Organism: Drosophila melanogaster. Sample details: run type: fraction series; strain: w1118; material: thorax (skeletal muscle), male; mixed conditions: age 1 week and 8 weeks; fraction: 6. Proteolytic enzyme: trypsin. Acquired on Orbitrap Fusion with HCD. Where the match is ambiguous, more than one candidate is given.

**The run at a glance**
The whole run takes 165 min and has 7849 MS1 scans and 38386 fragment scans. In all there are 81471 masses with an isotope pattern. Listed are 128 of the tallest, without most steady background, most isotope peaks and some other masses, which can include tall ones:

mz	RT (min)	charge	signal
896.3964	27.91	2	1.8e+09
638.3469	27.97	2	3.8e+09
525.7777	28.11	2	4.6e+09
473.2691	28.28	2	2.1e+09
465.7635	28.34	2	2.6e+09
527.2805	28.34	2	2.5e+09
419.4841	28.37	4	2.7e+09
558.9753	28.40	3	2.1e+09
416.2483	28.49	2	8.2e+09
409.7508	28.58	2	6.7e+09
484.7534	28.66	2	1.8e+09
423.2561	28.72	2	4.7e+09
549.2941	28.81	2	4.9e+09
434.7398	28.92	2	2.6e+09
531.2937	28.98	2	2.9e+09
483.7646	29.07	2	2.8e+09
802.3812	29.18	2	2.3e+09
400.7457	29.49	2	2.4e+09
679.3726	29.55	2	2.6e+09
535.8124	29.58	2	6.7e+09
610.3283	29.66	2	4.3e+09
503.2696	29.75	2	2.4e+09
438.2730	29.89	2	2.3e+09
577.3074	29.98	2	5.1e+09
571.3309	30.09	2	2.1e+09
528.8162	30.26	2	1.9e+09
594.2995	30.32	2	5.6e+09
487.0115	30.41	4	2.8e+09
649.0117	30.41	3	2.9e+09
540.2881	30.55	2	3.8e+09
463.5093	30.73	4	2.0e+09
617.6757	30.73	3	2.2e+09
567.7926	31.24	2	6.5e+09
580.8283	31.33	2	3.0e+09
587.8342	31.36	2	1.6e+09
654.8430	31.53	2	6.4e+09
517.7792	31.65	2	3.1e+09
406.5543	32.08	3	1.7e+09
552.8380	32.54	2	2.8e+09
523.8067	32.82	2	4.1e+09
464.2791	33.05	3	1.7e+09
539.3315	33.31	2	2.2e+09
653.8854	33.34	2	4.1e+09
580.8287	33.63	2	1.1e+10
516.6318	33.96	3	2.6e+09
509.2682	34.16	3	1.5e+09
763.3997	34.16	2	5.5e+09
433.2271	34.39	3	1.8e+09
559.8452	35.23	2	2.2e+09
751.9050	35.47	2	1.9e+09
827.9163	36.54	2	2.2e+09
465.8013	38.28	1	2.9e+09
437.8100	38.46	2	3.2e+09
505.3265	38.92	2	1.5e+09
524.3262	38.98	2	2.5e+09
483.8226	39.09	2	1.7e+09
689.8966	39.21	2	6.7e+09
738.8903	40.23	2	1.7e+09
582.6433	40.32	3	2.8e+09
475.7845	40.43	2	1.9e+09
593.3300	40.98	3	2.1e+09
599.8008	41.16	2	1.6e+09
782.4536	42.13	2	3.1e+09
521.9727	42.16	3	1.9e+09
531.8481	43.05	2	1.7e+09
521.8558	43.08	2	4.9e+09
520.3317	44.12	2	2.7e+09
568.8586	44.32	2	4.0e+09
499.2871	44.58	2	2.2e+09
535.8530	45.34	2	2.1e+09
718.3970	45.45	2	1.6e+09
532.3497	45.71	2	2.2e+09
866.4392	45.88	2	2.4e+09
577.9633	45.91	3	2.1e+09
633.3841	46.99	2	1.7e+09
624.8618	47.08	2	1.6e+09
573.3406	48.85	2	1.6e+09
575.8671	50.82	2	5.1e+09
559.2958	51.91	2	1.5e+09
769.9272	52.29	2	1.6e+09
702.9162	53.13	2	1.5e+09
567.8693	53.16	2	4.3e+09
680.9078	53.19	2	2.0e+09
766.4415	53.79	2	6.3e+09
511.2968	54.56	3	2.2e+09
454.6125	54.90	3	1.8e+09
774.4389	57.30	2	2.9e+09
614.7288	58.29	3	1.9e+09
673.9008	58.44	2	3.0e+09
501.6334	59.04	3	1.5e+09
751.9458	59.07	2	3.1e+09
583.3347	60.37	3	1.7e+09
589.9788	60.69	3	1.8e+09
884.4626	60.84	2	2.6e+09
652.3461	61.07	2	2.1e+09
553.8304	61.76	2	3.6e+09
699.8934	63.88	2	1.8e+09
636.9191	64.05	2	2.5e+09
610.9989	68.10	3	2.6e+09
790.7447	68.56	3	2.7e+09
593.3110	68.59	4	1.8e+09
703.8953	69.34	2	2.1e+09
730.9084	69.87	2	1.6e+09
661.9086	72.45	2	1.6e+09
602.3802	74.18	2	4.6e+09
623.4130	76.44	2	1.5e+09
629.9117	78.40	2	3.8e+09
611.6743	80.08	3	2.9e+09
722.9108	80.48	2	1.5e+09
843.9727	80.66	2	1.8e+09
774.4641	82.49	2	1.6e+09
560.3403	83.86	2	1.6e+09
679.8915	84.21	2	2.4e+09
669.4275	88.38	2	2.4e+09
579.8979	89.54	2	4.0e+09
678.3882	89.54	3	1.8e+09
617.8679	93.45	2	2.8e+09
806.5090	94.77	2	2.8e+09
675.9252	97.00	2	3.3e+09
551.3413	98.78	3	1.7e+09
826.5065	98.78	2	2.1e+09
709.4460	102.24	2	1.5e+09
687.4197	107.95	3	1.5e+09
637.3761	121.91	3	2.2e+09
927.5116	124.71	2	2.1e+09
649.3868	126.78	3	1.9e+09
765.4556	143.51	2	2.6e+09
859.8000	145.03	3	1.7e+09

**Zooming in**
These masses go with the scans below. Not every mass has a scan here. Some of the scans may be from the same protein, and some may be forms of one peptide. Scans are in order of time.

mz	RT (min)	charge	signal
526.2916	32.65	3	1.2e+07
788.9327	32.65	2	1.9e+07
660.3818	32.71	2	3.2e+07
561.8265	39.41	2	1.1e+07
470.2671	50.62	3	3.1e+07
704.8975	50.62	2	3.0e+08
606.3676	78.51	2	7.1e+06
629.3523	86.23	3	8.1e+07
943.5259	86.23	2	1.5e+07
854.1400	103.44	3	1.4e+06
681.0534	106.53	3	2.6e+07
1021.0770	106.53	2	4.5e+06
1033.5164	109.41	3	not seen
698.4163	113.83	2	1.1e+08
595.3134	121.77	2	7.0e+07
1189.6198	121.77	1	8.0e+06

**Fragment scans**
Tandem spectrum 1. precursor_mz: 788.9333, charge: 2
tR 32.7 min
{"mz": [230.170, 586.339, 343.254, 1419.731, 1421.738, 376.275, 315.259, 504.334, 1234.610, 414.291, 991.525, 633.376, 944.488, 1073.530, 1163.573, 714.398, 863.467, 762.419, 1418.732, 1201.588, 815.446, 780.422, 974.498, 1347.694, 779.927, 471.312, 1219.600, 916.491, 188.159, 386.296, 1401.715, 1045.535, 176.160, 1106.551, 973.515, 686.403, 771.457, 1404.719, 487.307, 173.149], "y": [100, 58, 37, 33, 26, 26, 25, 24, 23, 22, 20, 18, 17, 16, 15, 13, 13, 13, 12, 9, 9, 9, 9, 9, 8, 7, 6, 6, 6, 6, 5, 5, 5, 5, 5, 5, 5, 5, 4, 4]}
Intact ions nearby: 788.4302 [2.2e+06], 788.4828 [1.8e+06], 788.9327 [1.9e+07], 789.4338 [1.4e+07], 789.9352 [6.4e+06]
Plausible peptides:
* [+229.1629]-LAGDQTEEQK[+229.1629] [99%]
Assignments: {"230.17": "intact tag", "315.26": "a1", "343.25": "b1", "376.28": "y1", "386.30": "a2", "414.29": "b2", "471.31": "b3", "487.31": "y2-NH3", "504.33": "y2", "586.34": "b4", "633.38": "y3", "686.40": "a5", "714.40": "b5", "762.42": "y4", "779.93": "p-H2O 2+", "780.42": "p-NH3 2+", "815.45": "b6", "863.47": "y5", "916.49": "a7", "944.49": "b7", "973.52": "y6-H2O", "974.50": "y6-NH3", "991.53": "y6", "1045.54": "a8", "1073.53": "b8", "1106.55": "y7", "1163.57": "y8", "1201.59": "b9", "1234.61": "y9"}

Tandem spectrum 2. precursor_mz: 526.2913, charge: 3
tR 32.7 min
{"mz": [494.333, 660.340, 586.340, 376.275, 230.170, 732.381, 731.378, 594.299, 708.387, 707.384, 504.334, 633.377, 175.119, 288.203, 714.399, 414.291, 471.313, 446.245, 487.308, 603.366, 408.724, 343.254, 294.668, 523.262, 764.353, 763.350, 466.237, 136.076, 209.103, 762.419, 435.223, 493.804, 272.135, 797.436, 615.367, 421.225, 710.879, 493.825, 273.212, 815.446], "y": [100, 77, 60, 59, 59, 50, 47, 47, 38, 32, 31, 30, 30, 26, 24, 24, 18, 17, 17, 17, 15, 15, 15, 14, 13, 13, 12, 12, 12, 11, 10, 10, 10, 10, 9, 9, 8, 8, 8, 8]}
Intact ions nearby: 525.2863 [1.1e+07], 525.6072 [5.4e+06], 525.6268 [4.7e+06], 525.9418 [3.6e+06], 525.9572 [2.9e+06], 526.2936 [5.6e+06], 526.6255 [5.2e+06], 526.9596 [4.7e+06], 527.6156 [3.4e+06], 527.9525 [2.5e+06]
Same neutral mass as scan 1, in a different charge state and at about the same time. Recurring here: that scan's b3, b4, b5, b6, y1, y2, y3 and y4.
Plausible peptides:
* [+229.1629]-LAGDQTEEQK[+229.1629] [99%]
Assignments: {"230.17": "intact tag", "343.25": "b1", "376.28": "y1", "414.29": "b2", "471.31": "b3", "487.31": "y2-NH3", "504.33": "y2", "586.34": "b4", "615.37": "y3-H2O", "633.38": "y3", "714.40": "b5", "762.42": "y4", "797.44": "b6-H2O", "815.45": "b6"}

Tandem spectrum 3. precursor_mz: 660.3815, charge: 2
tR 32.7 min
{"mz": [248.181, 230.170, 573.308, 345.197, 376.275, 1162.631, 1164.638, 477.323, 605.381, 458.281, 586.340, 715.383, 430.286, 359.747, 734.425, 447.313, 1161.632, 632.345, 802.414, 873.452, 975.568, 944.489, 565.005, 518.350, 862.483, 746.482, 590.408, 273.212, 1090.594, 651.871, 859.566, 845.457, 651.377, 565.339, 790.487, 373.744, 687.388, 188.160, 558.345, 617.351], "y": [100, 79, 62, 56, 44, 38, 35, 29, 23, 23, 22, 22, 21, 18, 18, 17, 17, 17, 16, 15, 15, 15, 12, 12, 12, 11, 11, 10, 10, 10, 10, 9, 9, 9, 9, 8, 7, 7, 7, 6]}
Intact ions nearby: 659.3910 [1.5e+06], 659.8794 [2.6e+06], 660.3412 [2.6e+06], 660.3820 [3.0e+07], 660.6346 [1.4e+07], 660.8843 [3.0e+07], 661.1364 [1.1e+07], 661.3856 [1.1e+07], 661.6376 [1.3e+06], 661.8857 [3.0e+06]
Plausible peptides:
* [+229.1629]-DLQESAAK[+229.1629] [99%]
Assignments: {"230.17": "intact tag", "345.20": "b1", "376.28": "y1", "430.29": "a2", "447.31": "y2", "458.28": "b2", "518.35": "y3", "558.35": "a3", "586.34": "b3", "605.38": "y4", "651.38": "p-H2O 2+", "651.87": "p-NH3 2+", "687.39": "a4", "715.38": "b4", "734.43": "y5", "802.41": "b5", "845.46": "y6-NH3", "862.48": "y6", "873.45": "b6", "944.49": "b7", "975.57": "y7"}

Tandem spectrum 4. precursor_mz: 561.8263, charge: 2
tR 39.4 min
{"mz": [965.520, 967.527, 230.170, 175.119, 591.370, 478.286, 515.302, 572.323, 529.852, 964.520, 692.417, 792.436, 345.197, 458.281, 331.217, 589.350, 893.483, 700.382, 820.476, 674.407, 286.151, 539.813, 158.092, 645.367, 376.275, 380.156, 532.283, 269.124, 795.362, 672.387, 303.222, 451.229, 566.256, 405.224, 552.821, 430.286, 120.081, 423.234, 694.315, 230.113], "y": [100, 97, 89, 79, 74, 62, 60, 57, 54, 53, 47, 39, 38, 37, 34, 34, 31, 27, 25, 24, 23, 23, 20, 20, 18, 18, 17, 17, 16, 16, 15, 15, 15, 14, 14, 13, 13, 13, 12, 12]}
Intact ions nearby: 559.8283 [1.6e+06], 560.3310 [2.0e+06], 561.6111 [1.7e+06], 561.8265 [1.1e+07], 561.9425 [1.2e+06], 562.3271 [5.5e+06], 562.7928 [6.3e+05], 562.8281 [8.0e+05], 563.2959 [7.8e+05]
Plausible peptides:
* [+229.1629]-TFLTQQR [99%]
Assignments: {"120.08": "immonium F", "158.09": "y1-NH3", "175.12": "y1", "230.17": "intact tag", "286.15": "y2-NH3", "303.22": "a1", "331.22": "b1", "478.29": "b2", "532.28": "y4", "552.82": "p-H2O 2+", "591.37": "b3", "645.37": "y5", "674.41": "b4-H2O", "692.42": "b4", "792.44": "y6", "820.48": "b5"}

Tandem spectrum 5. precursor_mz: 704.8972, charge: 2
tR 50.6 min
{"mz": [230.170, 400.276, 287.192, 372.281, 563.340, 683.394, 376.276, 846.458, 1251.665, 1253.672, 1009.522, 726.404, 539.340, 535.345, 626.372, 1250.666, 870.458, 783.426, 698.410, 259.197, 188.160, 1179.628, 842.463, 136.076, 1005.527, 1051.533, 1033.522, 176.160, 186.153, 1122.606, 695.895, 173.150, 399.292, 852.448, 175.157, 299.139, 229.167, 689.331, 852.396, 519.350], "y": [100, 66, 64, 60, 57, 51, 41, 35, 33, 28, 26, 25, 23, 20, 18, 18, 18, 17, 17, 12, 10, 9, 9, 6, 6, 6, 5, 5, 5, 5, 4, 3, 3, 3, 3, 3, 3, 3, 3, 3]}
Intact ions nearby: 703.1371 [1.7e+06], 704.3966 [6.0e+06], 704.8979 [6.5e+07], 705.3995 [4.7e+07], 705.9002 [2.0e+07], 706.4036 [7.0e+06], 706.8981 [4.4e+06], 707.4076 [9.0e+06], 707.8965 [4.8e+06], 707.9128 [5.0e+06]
Plausible peptides:
* [+229.1629]-GIYYGSYK[+229.1629] [99%]
Assignments: {"136.08": "immonium Y", "230.17": "intact tag", "259.20": "a1", "287.19": "b1", "372.28": "a2", "376.28": "y1", "400.28": "b2", "535.35": "a3", "539.34": "y2", "563.34": "b3", "626.37": "y3", "683.39": "y4", "695.90": "p-H2O 2+", "698.41": "a4", "726.40": "b4", "783.43": "b5", "842.46": "a6", "846.46": "y5", "852.45": "b6-H2O", "870.46": "b6", "1005.53": "a7", "1009.52": "y6", "1033.52": "b7", "1122.61": "y7"}

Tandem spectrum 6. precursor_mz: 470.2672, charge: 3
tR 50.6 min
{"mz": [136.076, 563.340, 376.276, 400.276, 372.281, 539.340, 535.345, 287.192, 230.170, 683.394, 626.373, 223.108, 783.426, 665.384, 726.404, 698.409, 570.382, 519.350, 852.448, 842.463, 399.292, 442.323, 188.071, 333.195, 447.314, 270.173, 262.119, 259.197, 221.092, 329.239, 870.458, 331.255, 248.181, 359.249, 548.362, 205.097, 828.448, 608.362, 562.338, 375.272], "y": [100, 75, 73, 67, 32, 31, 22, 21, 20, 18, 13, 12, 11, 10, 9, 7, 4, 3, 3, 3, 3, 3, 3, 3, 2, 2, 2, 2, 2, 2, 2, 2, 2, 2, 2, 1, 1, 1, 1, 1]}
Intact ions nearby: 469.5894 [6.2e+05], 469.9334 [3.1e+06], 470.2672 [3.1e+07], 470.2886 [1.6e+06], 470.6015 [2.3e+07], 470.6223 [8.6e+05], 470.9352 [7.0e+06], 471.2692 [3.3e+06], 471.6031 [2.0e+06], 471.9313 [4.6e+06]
Same neutral mass as scan 5, at another charge and at about the same time. The peaks in common include scan 5's b3, b4, b5, b6, y1, y2, y3 and y4.
Plausible peptides:
* [+229.1629]-GIYYGSYK[+229.1629] [99%]
Assignments: {"136.08": "immonium Y", "221.09": "int YG", "230.17": "intact tag", "259.20": "a1", "270.17": "y2 2+", "287.19": "b1", "333.20": "y4-H2O 2+", "359.25": "y1-NH3", "372.28": "a2", "376.28": "y1", "400.28": "b2", "535.35": "a3", "539.34": "y2", "563.34": "b3", "608.36": "y3-H2O", "626.37": "y3", "665.38": "y4-H2O", "683.39": "y4", "698.41": "a4", "726.40": "b4", "783.43": "b5", "828.45": "y5-H2O", "842.46": "a6", "852.45": "b6-H2O", "870.46": "b6"}

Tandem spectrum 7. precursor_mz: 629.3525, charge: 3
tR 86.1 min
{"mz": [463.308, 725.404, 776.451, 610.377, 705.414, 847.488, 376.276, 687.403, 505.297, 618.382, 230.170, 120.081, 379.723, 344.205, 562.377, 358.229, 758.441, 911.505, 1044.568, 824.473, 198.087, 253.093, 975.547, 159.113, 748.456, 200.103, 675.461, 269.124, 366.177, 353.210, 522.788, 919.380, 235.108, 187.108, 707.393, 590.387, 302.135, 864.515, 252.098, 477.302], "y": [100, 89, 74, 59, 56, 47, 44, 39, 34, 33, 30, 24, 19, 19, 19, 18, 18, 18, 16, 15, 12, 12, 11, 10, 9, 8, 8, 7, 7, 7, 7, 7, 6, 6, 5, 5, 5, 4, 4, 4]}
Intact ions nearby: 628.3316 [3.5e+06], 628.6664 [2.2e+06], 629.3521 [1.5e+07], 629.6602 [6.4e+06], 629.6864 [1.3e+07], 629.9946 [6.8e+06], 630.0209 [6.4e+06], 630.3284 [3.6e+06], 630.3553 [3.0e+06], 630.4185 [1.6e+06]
Plausible peptides:
* [+229.1629]-QFLSAAQSVDFSK[+229.1629] [99%]
Assignments: {"120.08": "immonium F", "159.11": "int SV-CO", "187.11": "int SV", "200.10": "int AQ", "230.17": "intact tag", "235.11": "int FS", "302.14": "int SVD", "358.23": "b1", "376.28": "y1", "463.31": "y2", "477.30": "a2", "505.30": "b2", "590.39": "a3", "610.38": "y3", "618.38": "b3", "687.40": "b4-H2O", "705.41": "b4", "707.39": "y4-H2O", "725.40": "y4", "748.46": "a5", "758.44": "b5-H2O", "776.45": "b5", "824.47": "y5", "847.49": "b6", "911.51": "y6", "975.55": "b7", "1044.57": "b8-H2O"}

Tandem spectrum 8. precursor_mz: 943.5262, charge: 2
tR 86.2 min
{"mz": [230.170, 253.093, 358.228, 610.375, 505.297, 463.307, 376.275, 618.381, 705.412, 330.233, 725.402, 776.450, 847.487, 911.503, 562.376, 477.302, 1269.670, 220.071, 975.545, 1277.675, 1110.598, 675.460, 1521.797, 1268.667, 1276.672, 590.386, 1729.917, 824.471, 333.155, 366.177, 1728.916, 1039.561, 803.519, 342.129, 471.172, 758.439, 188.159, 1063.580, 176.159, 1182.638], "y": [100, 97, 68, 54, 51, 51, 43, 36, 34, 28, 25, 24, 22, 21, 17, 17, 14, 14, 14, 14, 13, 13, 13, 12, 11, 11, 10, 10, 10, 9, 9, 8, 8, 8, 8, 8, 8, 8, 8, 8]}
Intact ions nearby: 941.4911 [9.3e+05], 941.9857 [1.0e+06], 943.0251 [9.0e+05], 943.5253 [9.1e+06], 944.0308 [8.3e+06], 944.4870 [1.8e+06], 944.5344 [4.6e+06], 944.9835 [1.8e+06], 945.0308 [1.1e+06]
The same neutral mass as scan 7, at another charge and at about the same time. Recurring here: scan 7's b6, b7, y1, y2, y3, y4, y5 and y6.
Plausible peptides:
* [+229.1629]-QFLSAAQSVDFSK[+229.1629] [99%]
Assignments: {"230.17": "intact tag", "330.23": "a1", "358.23": "b1", "376.28": "y1", "463.31": "y2", "477.30": "a2", "505.30": "b2", "590.39": "a3", "610.38": "y3", "618.38": "b3", "705.41": "b4", "725.40": "y4", "758.44": "b5-H2O", "776.45": "b5", "824.47": "y5", "847.49": "b6", "911.50": "y6", "975.55": "b7", "1039.56": "y7", "1110.60": "y8", "1268.67": "y10", "1269.67": "y10 isotope", "1276.67": "b10", "1277.68": "b10 isotope"}

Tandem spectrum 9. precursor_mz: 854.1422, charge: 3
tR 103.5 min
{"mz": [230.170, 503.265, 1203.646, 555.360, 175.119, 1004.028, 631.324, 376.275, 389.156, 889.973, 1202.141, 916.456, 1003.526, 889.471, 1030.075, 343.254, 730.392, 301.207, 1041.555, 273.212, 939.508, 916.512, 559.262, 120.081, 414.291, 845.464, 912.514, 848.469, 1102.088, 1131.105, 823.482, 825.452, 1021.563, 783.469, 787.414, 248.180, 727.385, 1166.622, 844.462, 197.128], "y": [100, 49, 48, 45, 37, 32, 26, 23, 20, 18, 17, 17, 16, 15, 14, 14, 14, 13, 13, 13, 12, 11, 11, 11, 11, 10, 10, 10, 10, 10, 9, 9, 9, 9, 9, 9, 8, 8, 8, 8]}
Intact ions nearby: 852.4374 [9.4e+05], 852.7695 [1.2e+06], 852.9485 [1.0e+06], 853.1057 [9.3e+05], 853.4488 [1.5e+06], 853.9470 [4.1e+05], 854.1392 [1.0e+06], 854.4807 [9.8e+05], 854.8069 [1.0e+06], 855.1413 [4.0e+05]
Plausible peptides:
* [+229.1629]-ASDQVGEFVK[+229.1629]EEVEPVLAR [99%]
Assignments: {"120.08": "immonium F", "175.12": "y1", "197.13": "int PV", "230.17": "intact tag", "273.21": "a1", "301.21": "b1", "503.27": "b3", "555.36": "y5", "631.32": "b4", "730.39": "b5", "783.47": "y7", "787.41": "b6", "848.47": "p-NH3 3+", "889.47": "b12 2+", "889.97": "b12 2+ isotope", "912.51": "y8", "916.46": "b7", "1003.53": "b14 2+", "1004.03": "b14 2+ isotope", "1041.56": "y9"}

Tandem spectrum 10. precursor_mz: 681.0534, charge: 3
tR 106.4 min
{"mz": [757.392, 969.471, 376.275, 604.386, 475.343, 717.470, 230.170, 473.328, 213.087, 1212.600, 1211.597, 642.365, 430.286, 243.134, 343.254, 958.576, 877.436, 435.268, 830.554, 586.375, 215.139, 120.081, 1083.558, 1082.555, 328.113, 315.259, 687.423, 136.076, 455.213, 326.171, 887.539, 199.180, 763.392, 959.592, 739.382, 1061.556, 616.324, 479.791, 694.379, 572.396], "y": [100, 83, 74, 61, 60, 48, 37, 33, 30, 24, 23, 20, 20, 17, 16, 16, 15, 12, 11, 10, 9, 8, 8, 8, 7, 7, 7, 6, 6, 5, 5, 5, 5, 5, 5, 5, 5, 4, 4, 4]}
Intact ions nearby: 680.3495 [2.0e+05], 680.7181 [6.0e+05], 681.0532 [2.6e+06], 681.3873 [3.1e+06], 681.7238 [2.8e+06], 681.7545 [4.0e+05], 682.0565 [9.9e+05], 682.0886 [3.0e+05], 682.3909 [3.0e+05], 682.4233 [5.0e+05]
Plausible peptides:
* [+229.1629]-ISPDDPDLEIIEVK[+229.1629] [99%]
Assignments: {"213.09": "int PD", "215.14": "int LE-CO", "230.17": "intact tag", "243.13": "int LE", "315.26": "a1", "326.17": "int PDL", "328.11": "int PDD", "343.25": "b1", "376.28": "y1", "430.29": "b2", "455.21": "int PDLE", "475.34": "y2", "586.38": "y3-H2O", "604.39": "y3", "642.37": "b4", "717.47": "y4", "739.38": "b5-H2O", "757.39": "b5", "830.55": "y5", "959.59": "y6", "969.47": "b7", "1082.56": "b8", "1083.56": "b8 isotope", "1211.60": "b9", "1212.60": "b9 isotope"}

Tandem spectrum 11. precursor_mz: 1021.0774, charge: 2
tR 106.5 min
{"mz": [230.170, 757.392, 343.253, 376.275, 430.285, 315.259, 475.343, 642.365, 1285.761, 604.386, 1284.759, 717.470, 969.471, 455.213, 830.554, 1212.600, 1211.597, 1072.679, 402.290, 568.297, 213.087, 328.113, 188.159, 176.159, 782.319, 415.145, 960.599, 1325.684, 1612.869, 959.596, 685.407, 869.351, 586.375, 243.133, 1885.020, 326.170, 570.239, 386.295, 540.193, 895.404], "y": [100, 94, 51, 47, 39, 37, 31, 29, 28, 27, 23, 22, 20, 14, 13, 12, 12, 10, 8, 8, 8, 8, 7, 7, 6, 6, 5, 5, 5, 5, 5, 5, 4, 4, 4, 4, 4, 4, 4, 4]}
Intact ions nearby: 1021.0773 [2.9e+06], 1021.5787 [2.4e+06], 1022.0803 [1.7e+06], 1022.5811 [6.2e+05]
Same neutral mass as scan 10, at another charge and at about the same time. Shared peaks include scan 10's b7, b9, y1, y2, y3, y4, y5 and y6.
Plausible peptides:
* [+229.1629]-ISPDDPDLEIIEVK[+229.1629] [99%]
Assignments: {"213.09": "int PD", "230.17": "intact tag", "243.13": "int LE", "315.26": "a1", "326.17": "int PDL", "328.11": "int PDD", "343.25": "b1", "376.28": "y1", "402.29": "a2", "415.15": "int SPDD", "430.29": "b2", "455.21": "int PDLE", "475.34": "y2", "540.19": "int PDDPD", "568.30": "int PDLEI", "586.38": "y3-H2O", "604.39": "y3", "642.37": "b4", "717.47": "y4", "757.39": "b5", "830.55": "y5", "959.60": "y6", "960.60": "y6 isotope", "969.47": "b7", "1072.68": "y7", "1211.60": "b9", "1212.60": "b9 isotope", "1284.76": "y9", "1285.76": "y9 isotope"}

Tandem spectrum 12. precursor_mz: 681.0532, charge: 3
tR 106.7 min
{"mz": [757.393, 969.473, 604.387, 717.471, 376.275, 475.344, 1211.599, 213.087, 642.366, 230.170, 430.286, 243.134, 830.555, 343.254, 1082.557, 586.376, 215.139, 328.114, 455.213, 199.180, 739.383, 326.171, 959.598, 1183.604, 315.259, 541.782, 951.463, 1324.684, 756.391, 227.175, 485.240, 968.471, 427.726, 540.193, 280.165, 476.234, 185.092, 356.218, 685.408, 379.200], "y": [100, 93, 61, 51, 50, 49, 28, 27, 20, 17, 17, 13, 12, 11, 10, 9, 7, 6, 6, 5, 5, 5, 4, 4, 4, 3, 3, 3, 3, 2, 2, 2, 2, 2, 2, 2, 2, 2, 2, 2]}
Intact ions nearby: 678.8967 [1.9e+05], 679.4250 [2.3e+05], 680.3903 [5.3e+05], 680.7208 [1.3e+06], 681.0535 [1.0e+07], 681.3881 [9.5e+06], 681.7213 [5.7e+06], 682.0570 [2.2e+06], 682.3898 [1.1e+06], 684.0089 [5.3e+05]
The same precursor as scan 10 and at about the same time. Shared peaks include scan 10's b8, b9, y1, y2, y3, y4, y5 and y6.
Plausible peptides:
* [+229.1629]-ISPDDPDLEIIEVK[+229.1629] [99%]
Assignments: {"185.09": "int SP", "199.18": "int II-CO", "213.09": "int PD", "215.14": "int LE-CO", "227.18": "int II", "230.17": "intact tag", "243.13": "int LE", "315.26": "a1", "326.17": "int PDL", "328.11": "int PDD", "343.25": "b1", "356.22": "int LEI", "376.28": "y1", "430.29": "b2", "455.21": "int PDLE", "475.34": "y2", "540.19": "int PDDPD", "586.38": "y3-H2O", "604.39": "y3", "642.37": "b4", "717.47": "y4", "739.38": "b5-H2O", "757.39": "b5", "830.56": "y5", "951.46": "b7-H2O", "959.60": "y6", "969.47": "b7", "1082.56": "b8", "1183.60": "a9", "1211.60": "b9", "1324.68": "b10"}

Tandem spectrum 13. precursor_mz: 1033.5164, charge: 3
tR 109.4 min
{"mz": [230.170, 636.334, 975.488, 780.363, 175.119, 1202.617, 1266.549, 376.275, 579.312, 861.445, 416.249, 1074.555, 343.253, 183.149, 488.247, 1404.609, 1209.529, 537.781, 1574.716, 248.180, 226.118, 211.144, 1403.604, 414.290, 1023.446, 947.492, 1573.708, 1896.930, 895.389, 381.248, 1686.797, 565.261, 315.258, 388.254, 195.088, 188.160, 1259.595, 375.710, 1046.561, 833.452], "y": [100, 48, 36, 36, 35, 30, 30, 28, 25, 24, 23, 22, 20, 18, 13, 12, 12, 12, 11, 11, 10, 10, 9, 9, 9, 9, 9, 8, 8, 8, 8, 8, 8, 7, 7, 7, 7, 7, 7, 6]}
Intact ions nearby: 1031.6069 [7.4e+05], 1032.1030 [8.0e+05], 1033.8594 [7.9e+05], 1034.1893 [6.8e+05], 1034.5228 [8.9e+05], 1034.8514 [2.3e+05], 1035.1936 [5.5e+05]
Plausible peptides:
* [+229.1629]-WYGPQNVQPILGLHGWQDNAGTFDR [99%]
Assignments: {"175.12": "y1", "183.15": "int PI-CO", "195.09": "int HG", "211.14": "int PI", "226.12": "int PQ", "230.17": "intact tag", "381.25": "int PILG", "388.25": "a1", "416.25": "b1", "579.31": "b2", "636.33": "b3", "780.36": "y7", "833.45": "a5", "861.45": "b5", "895.39": "y8", "947.49": "a6", "975.49": "b6", "1023.45": "y9", "1046.56": "a7", "1074.56": "b7", "1202.62": "b8", "1209.53": "y10", "1266.55": "y11", "1403.60": "y12", "1404.61": "y12 isotope", "1573.71": "y14", "1574.72": "y14 isotope", "1686.80": "y15", "1896.93": "y17"}

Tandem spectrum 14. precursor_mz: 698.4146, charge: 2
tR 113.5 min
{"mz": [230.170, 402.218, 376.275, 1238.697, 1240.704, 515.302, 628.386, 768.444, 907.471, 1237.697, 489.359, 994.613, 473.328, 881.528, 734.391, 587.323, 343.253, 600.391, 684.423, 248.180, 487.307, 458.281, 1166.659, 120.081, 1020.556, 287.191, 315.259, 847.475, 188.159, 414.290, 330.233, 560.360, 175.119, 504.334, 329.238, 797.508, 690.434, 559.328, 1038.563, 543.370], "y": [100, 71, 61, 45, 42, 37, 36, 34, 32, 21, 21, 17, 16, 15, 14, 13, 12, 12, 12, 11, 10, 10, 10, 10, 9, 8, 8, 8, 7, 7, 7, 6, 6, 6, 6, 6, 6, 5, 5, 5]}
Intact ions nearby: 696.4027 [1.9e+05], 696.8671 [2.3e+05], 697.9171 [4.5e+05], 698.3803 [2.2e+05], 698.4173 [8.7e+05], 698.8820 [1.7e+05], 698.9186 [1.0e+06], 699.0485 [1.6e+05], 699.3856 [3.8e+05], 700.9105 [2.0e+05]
Plausible peptides:
* [+229.1629]-GDLFSTGLK[+229.1629] [65%]
Assignments: {"120.08": "immonium F", "230.17": "intact tag", "287.19": "b1", "376.28": "y1", "402.22": "b2", "487.31": "a3", "489.36": "y2", "515.30": "b3", "881.53": "y6", "907.47": "b7", "994.61": "y7", "1020.56": "b8"}

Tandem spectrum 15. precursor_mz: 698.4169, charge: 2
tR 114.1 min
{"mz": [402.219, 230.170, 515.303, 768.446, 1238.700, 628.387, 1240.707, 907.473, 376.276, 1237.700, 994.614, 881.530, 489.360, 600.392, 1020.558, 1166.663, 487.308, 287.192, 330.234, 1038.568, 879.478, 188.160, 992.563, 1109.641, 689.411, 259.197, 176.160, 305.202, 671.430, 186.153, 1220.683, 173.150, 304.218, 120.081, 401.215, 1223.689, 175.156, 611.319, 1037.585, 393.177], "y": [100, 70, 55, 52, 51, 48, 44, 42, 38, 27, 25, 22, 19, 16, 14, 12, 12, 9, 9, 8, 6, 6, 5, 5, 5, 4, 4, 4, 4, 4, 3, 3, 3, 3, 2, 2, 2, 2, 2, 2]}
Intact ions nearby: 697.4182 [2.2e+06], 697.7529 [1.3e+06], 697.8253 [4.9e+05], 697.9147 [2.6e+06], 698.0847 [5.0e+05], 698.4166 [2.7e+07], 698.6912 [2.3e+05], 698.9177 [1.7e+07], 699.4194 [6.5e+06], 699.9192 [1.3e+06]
Plausible peptides:
* [+229.1629]-GDLFSTGLK[+229.1629] [70%]
Assignments: {"120.08": "immonium F", "230.17": "intact tag", "259.20": "a1", "287.19": "b1", "376.28": "y1", "393.18": "int FSTG", "402.22": "b2", "487.31": "a3", "489.36": "y2", "515.30": "b3", "689.41": "p-H2O 2+", "879.48": "a7", "881.53": "y6", "907.47": "b7", "992.56": "a8", "994.61": "y7", "1020.56": "b8", "1109.64": "y8"}

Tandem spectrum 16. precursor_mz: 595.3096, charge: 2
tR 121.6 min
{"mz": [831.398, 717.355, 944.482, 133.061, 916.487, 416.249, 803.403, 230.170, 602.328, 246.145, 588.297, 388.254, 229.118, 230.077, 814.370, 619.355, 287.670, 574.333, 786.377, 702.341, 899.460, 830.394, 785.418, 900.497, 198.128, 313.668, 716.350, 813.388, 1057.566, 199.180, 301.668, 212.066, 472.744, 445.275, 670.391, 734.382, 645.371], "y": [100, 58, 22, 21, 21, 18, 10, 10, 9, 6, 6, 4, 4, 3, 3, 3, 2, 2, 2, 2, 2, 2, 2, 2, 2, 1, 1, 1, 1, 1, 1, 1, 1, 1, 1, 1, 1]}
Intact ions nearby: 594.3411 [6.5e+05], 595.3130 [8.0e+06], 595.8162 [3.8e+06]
Plausible peptides:
* [+229.1629]-WWDNLLN [90%]
Assignments: {"133.06": "y1", "229.12": "y2-NH3", "230.08": "int DN", "230.17": "intact tag", "246.15": "y2", "388.25": "a1", "416.25": "b1", "574.33": "a2", "588.30": "y5", "602.33": "b2", "717.36": "b3", "803.40": "a4", "813.39": "b4-H2O", "814.37": "b4-NH3", "831.40": "b4", "916.49": "a5", "944.48": "b5", "1057.57": "b6"}

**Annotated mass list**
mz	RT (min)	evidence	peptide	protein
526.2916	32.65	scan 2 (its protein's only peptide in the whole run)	[+229.1629]-LAGDQTEEQK[+229.1629]	betaCOP (rests on one peptide)
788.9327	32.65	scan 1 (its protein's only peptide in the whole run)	[+229.1629]-LAGDQTEEQK[+229.1629]	betaCOP (rests on one peptide)
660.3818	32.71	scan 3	[+229.1629]-DLQESAAK[+229.1629]	LD40944p (Q7K4G8)
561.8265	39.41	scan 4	[+229.1629]-TFLTQQR	LD40944p (Q7K4G8)
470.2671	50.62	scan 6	[+229.1629]-GIYYGSYK[+229.1629]	mt:Cyt-b
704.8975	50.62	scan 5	[+229.1629]-GIYYGSYK[+229.1629]	mt:Cyt-b
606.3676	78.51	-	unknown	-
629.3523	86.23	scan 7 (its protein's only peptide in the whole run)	[+229.1629]-QFLSAAQSVDFSK[+229.1629]	Spn42Da (rests on one peptide)
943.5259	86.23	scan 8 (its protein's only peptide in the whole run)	[+229.1629]-QFLSAAQSVDFSK[+229.1629]	Spn42Da (rests on one peptide)
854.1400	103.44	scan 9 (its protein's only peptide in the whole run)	[+229.1629]-ASDQVGEFVK[+229.1629]EEVEPVLAR	Adsl (rests on one peptide)
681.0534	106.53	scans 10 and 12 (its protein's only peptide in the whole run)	[+229.1629]-ISPDDPDLEIIEVK[+229.1629]	CG1468-PA (A9YKM2) (rests on one peptide)
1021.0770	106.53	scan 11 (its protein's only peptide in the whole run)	[+229.1629]-ISPDDPDLEIIEVK[+229.1629]	CG1468-PA (A9YKM2) (rests on one peptide)
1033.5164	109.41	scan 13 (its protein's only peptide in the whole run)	[+229.1629]-WYGPQNVQPILGLHGWQDNAGTFDR	LD40450p (Q9VP51) (rests on one peptide)
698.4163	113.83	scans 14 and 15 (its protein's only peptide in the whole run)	[+229.1629]-GDLFSTGLK[+229.1629] (uncertain)	RE03558p (Q9VZE8), if the peptide is right (rests on one peptide)
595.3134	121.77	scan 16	[+229.1629]-WWDNLLN	mt:Cyt-b
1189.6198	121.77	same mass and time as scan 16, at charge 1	[+229.1629]-WWDNLLN	mt:Cyt-b

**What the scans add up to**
- Scans 3 and 4: 2 peptides of LD40944p (anon-WO0140519.201, Q7K4G8). These scans cover residues 108-115 and 510-516 of its 587 residues.
- Scans 5, 6 and 16: 2 peptides of Cytochrome b (mt:Cyt-b, P18935). These scans cover residues 102-109 and 372-378 of its 378 residues.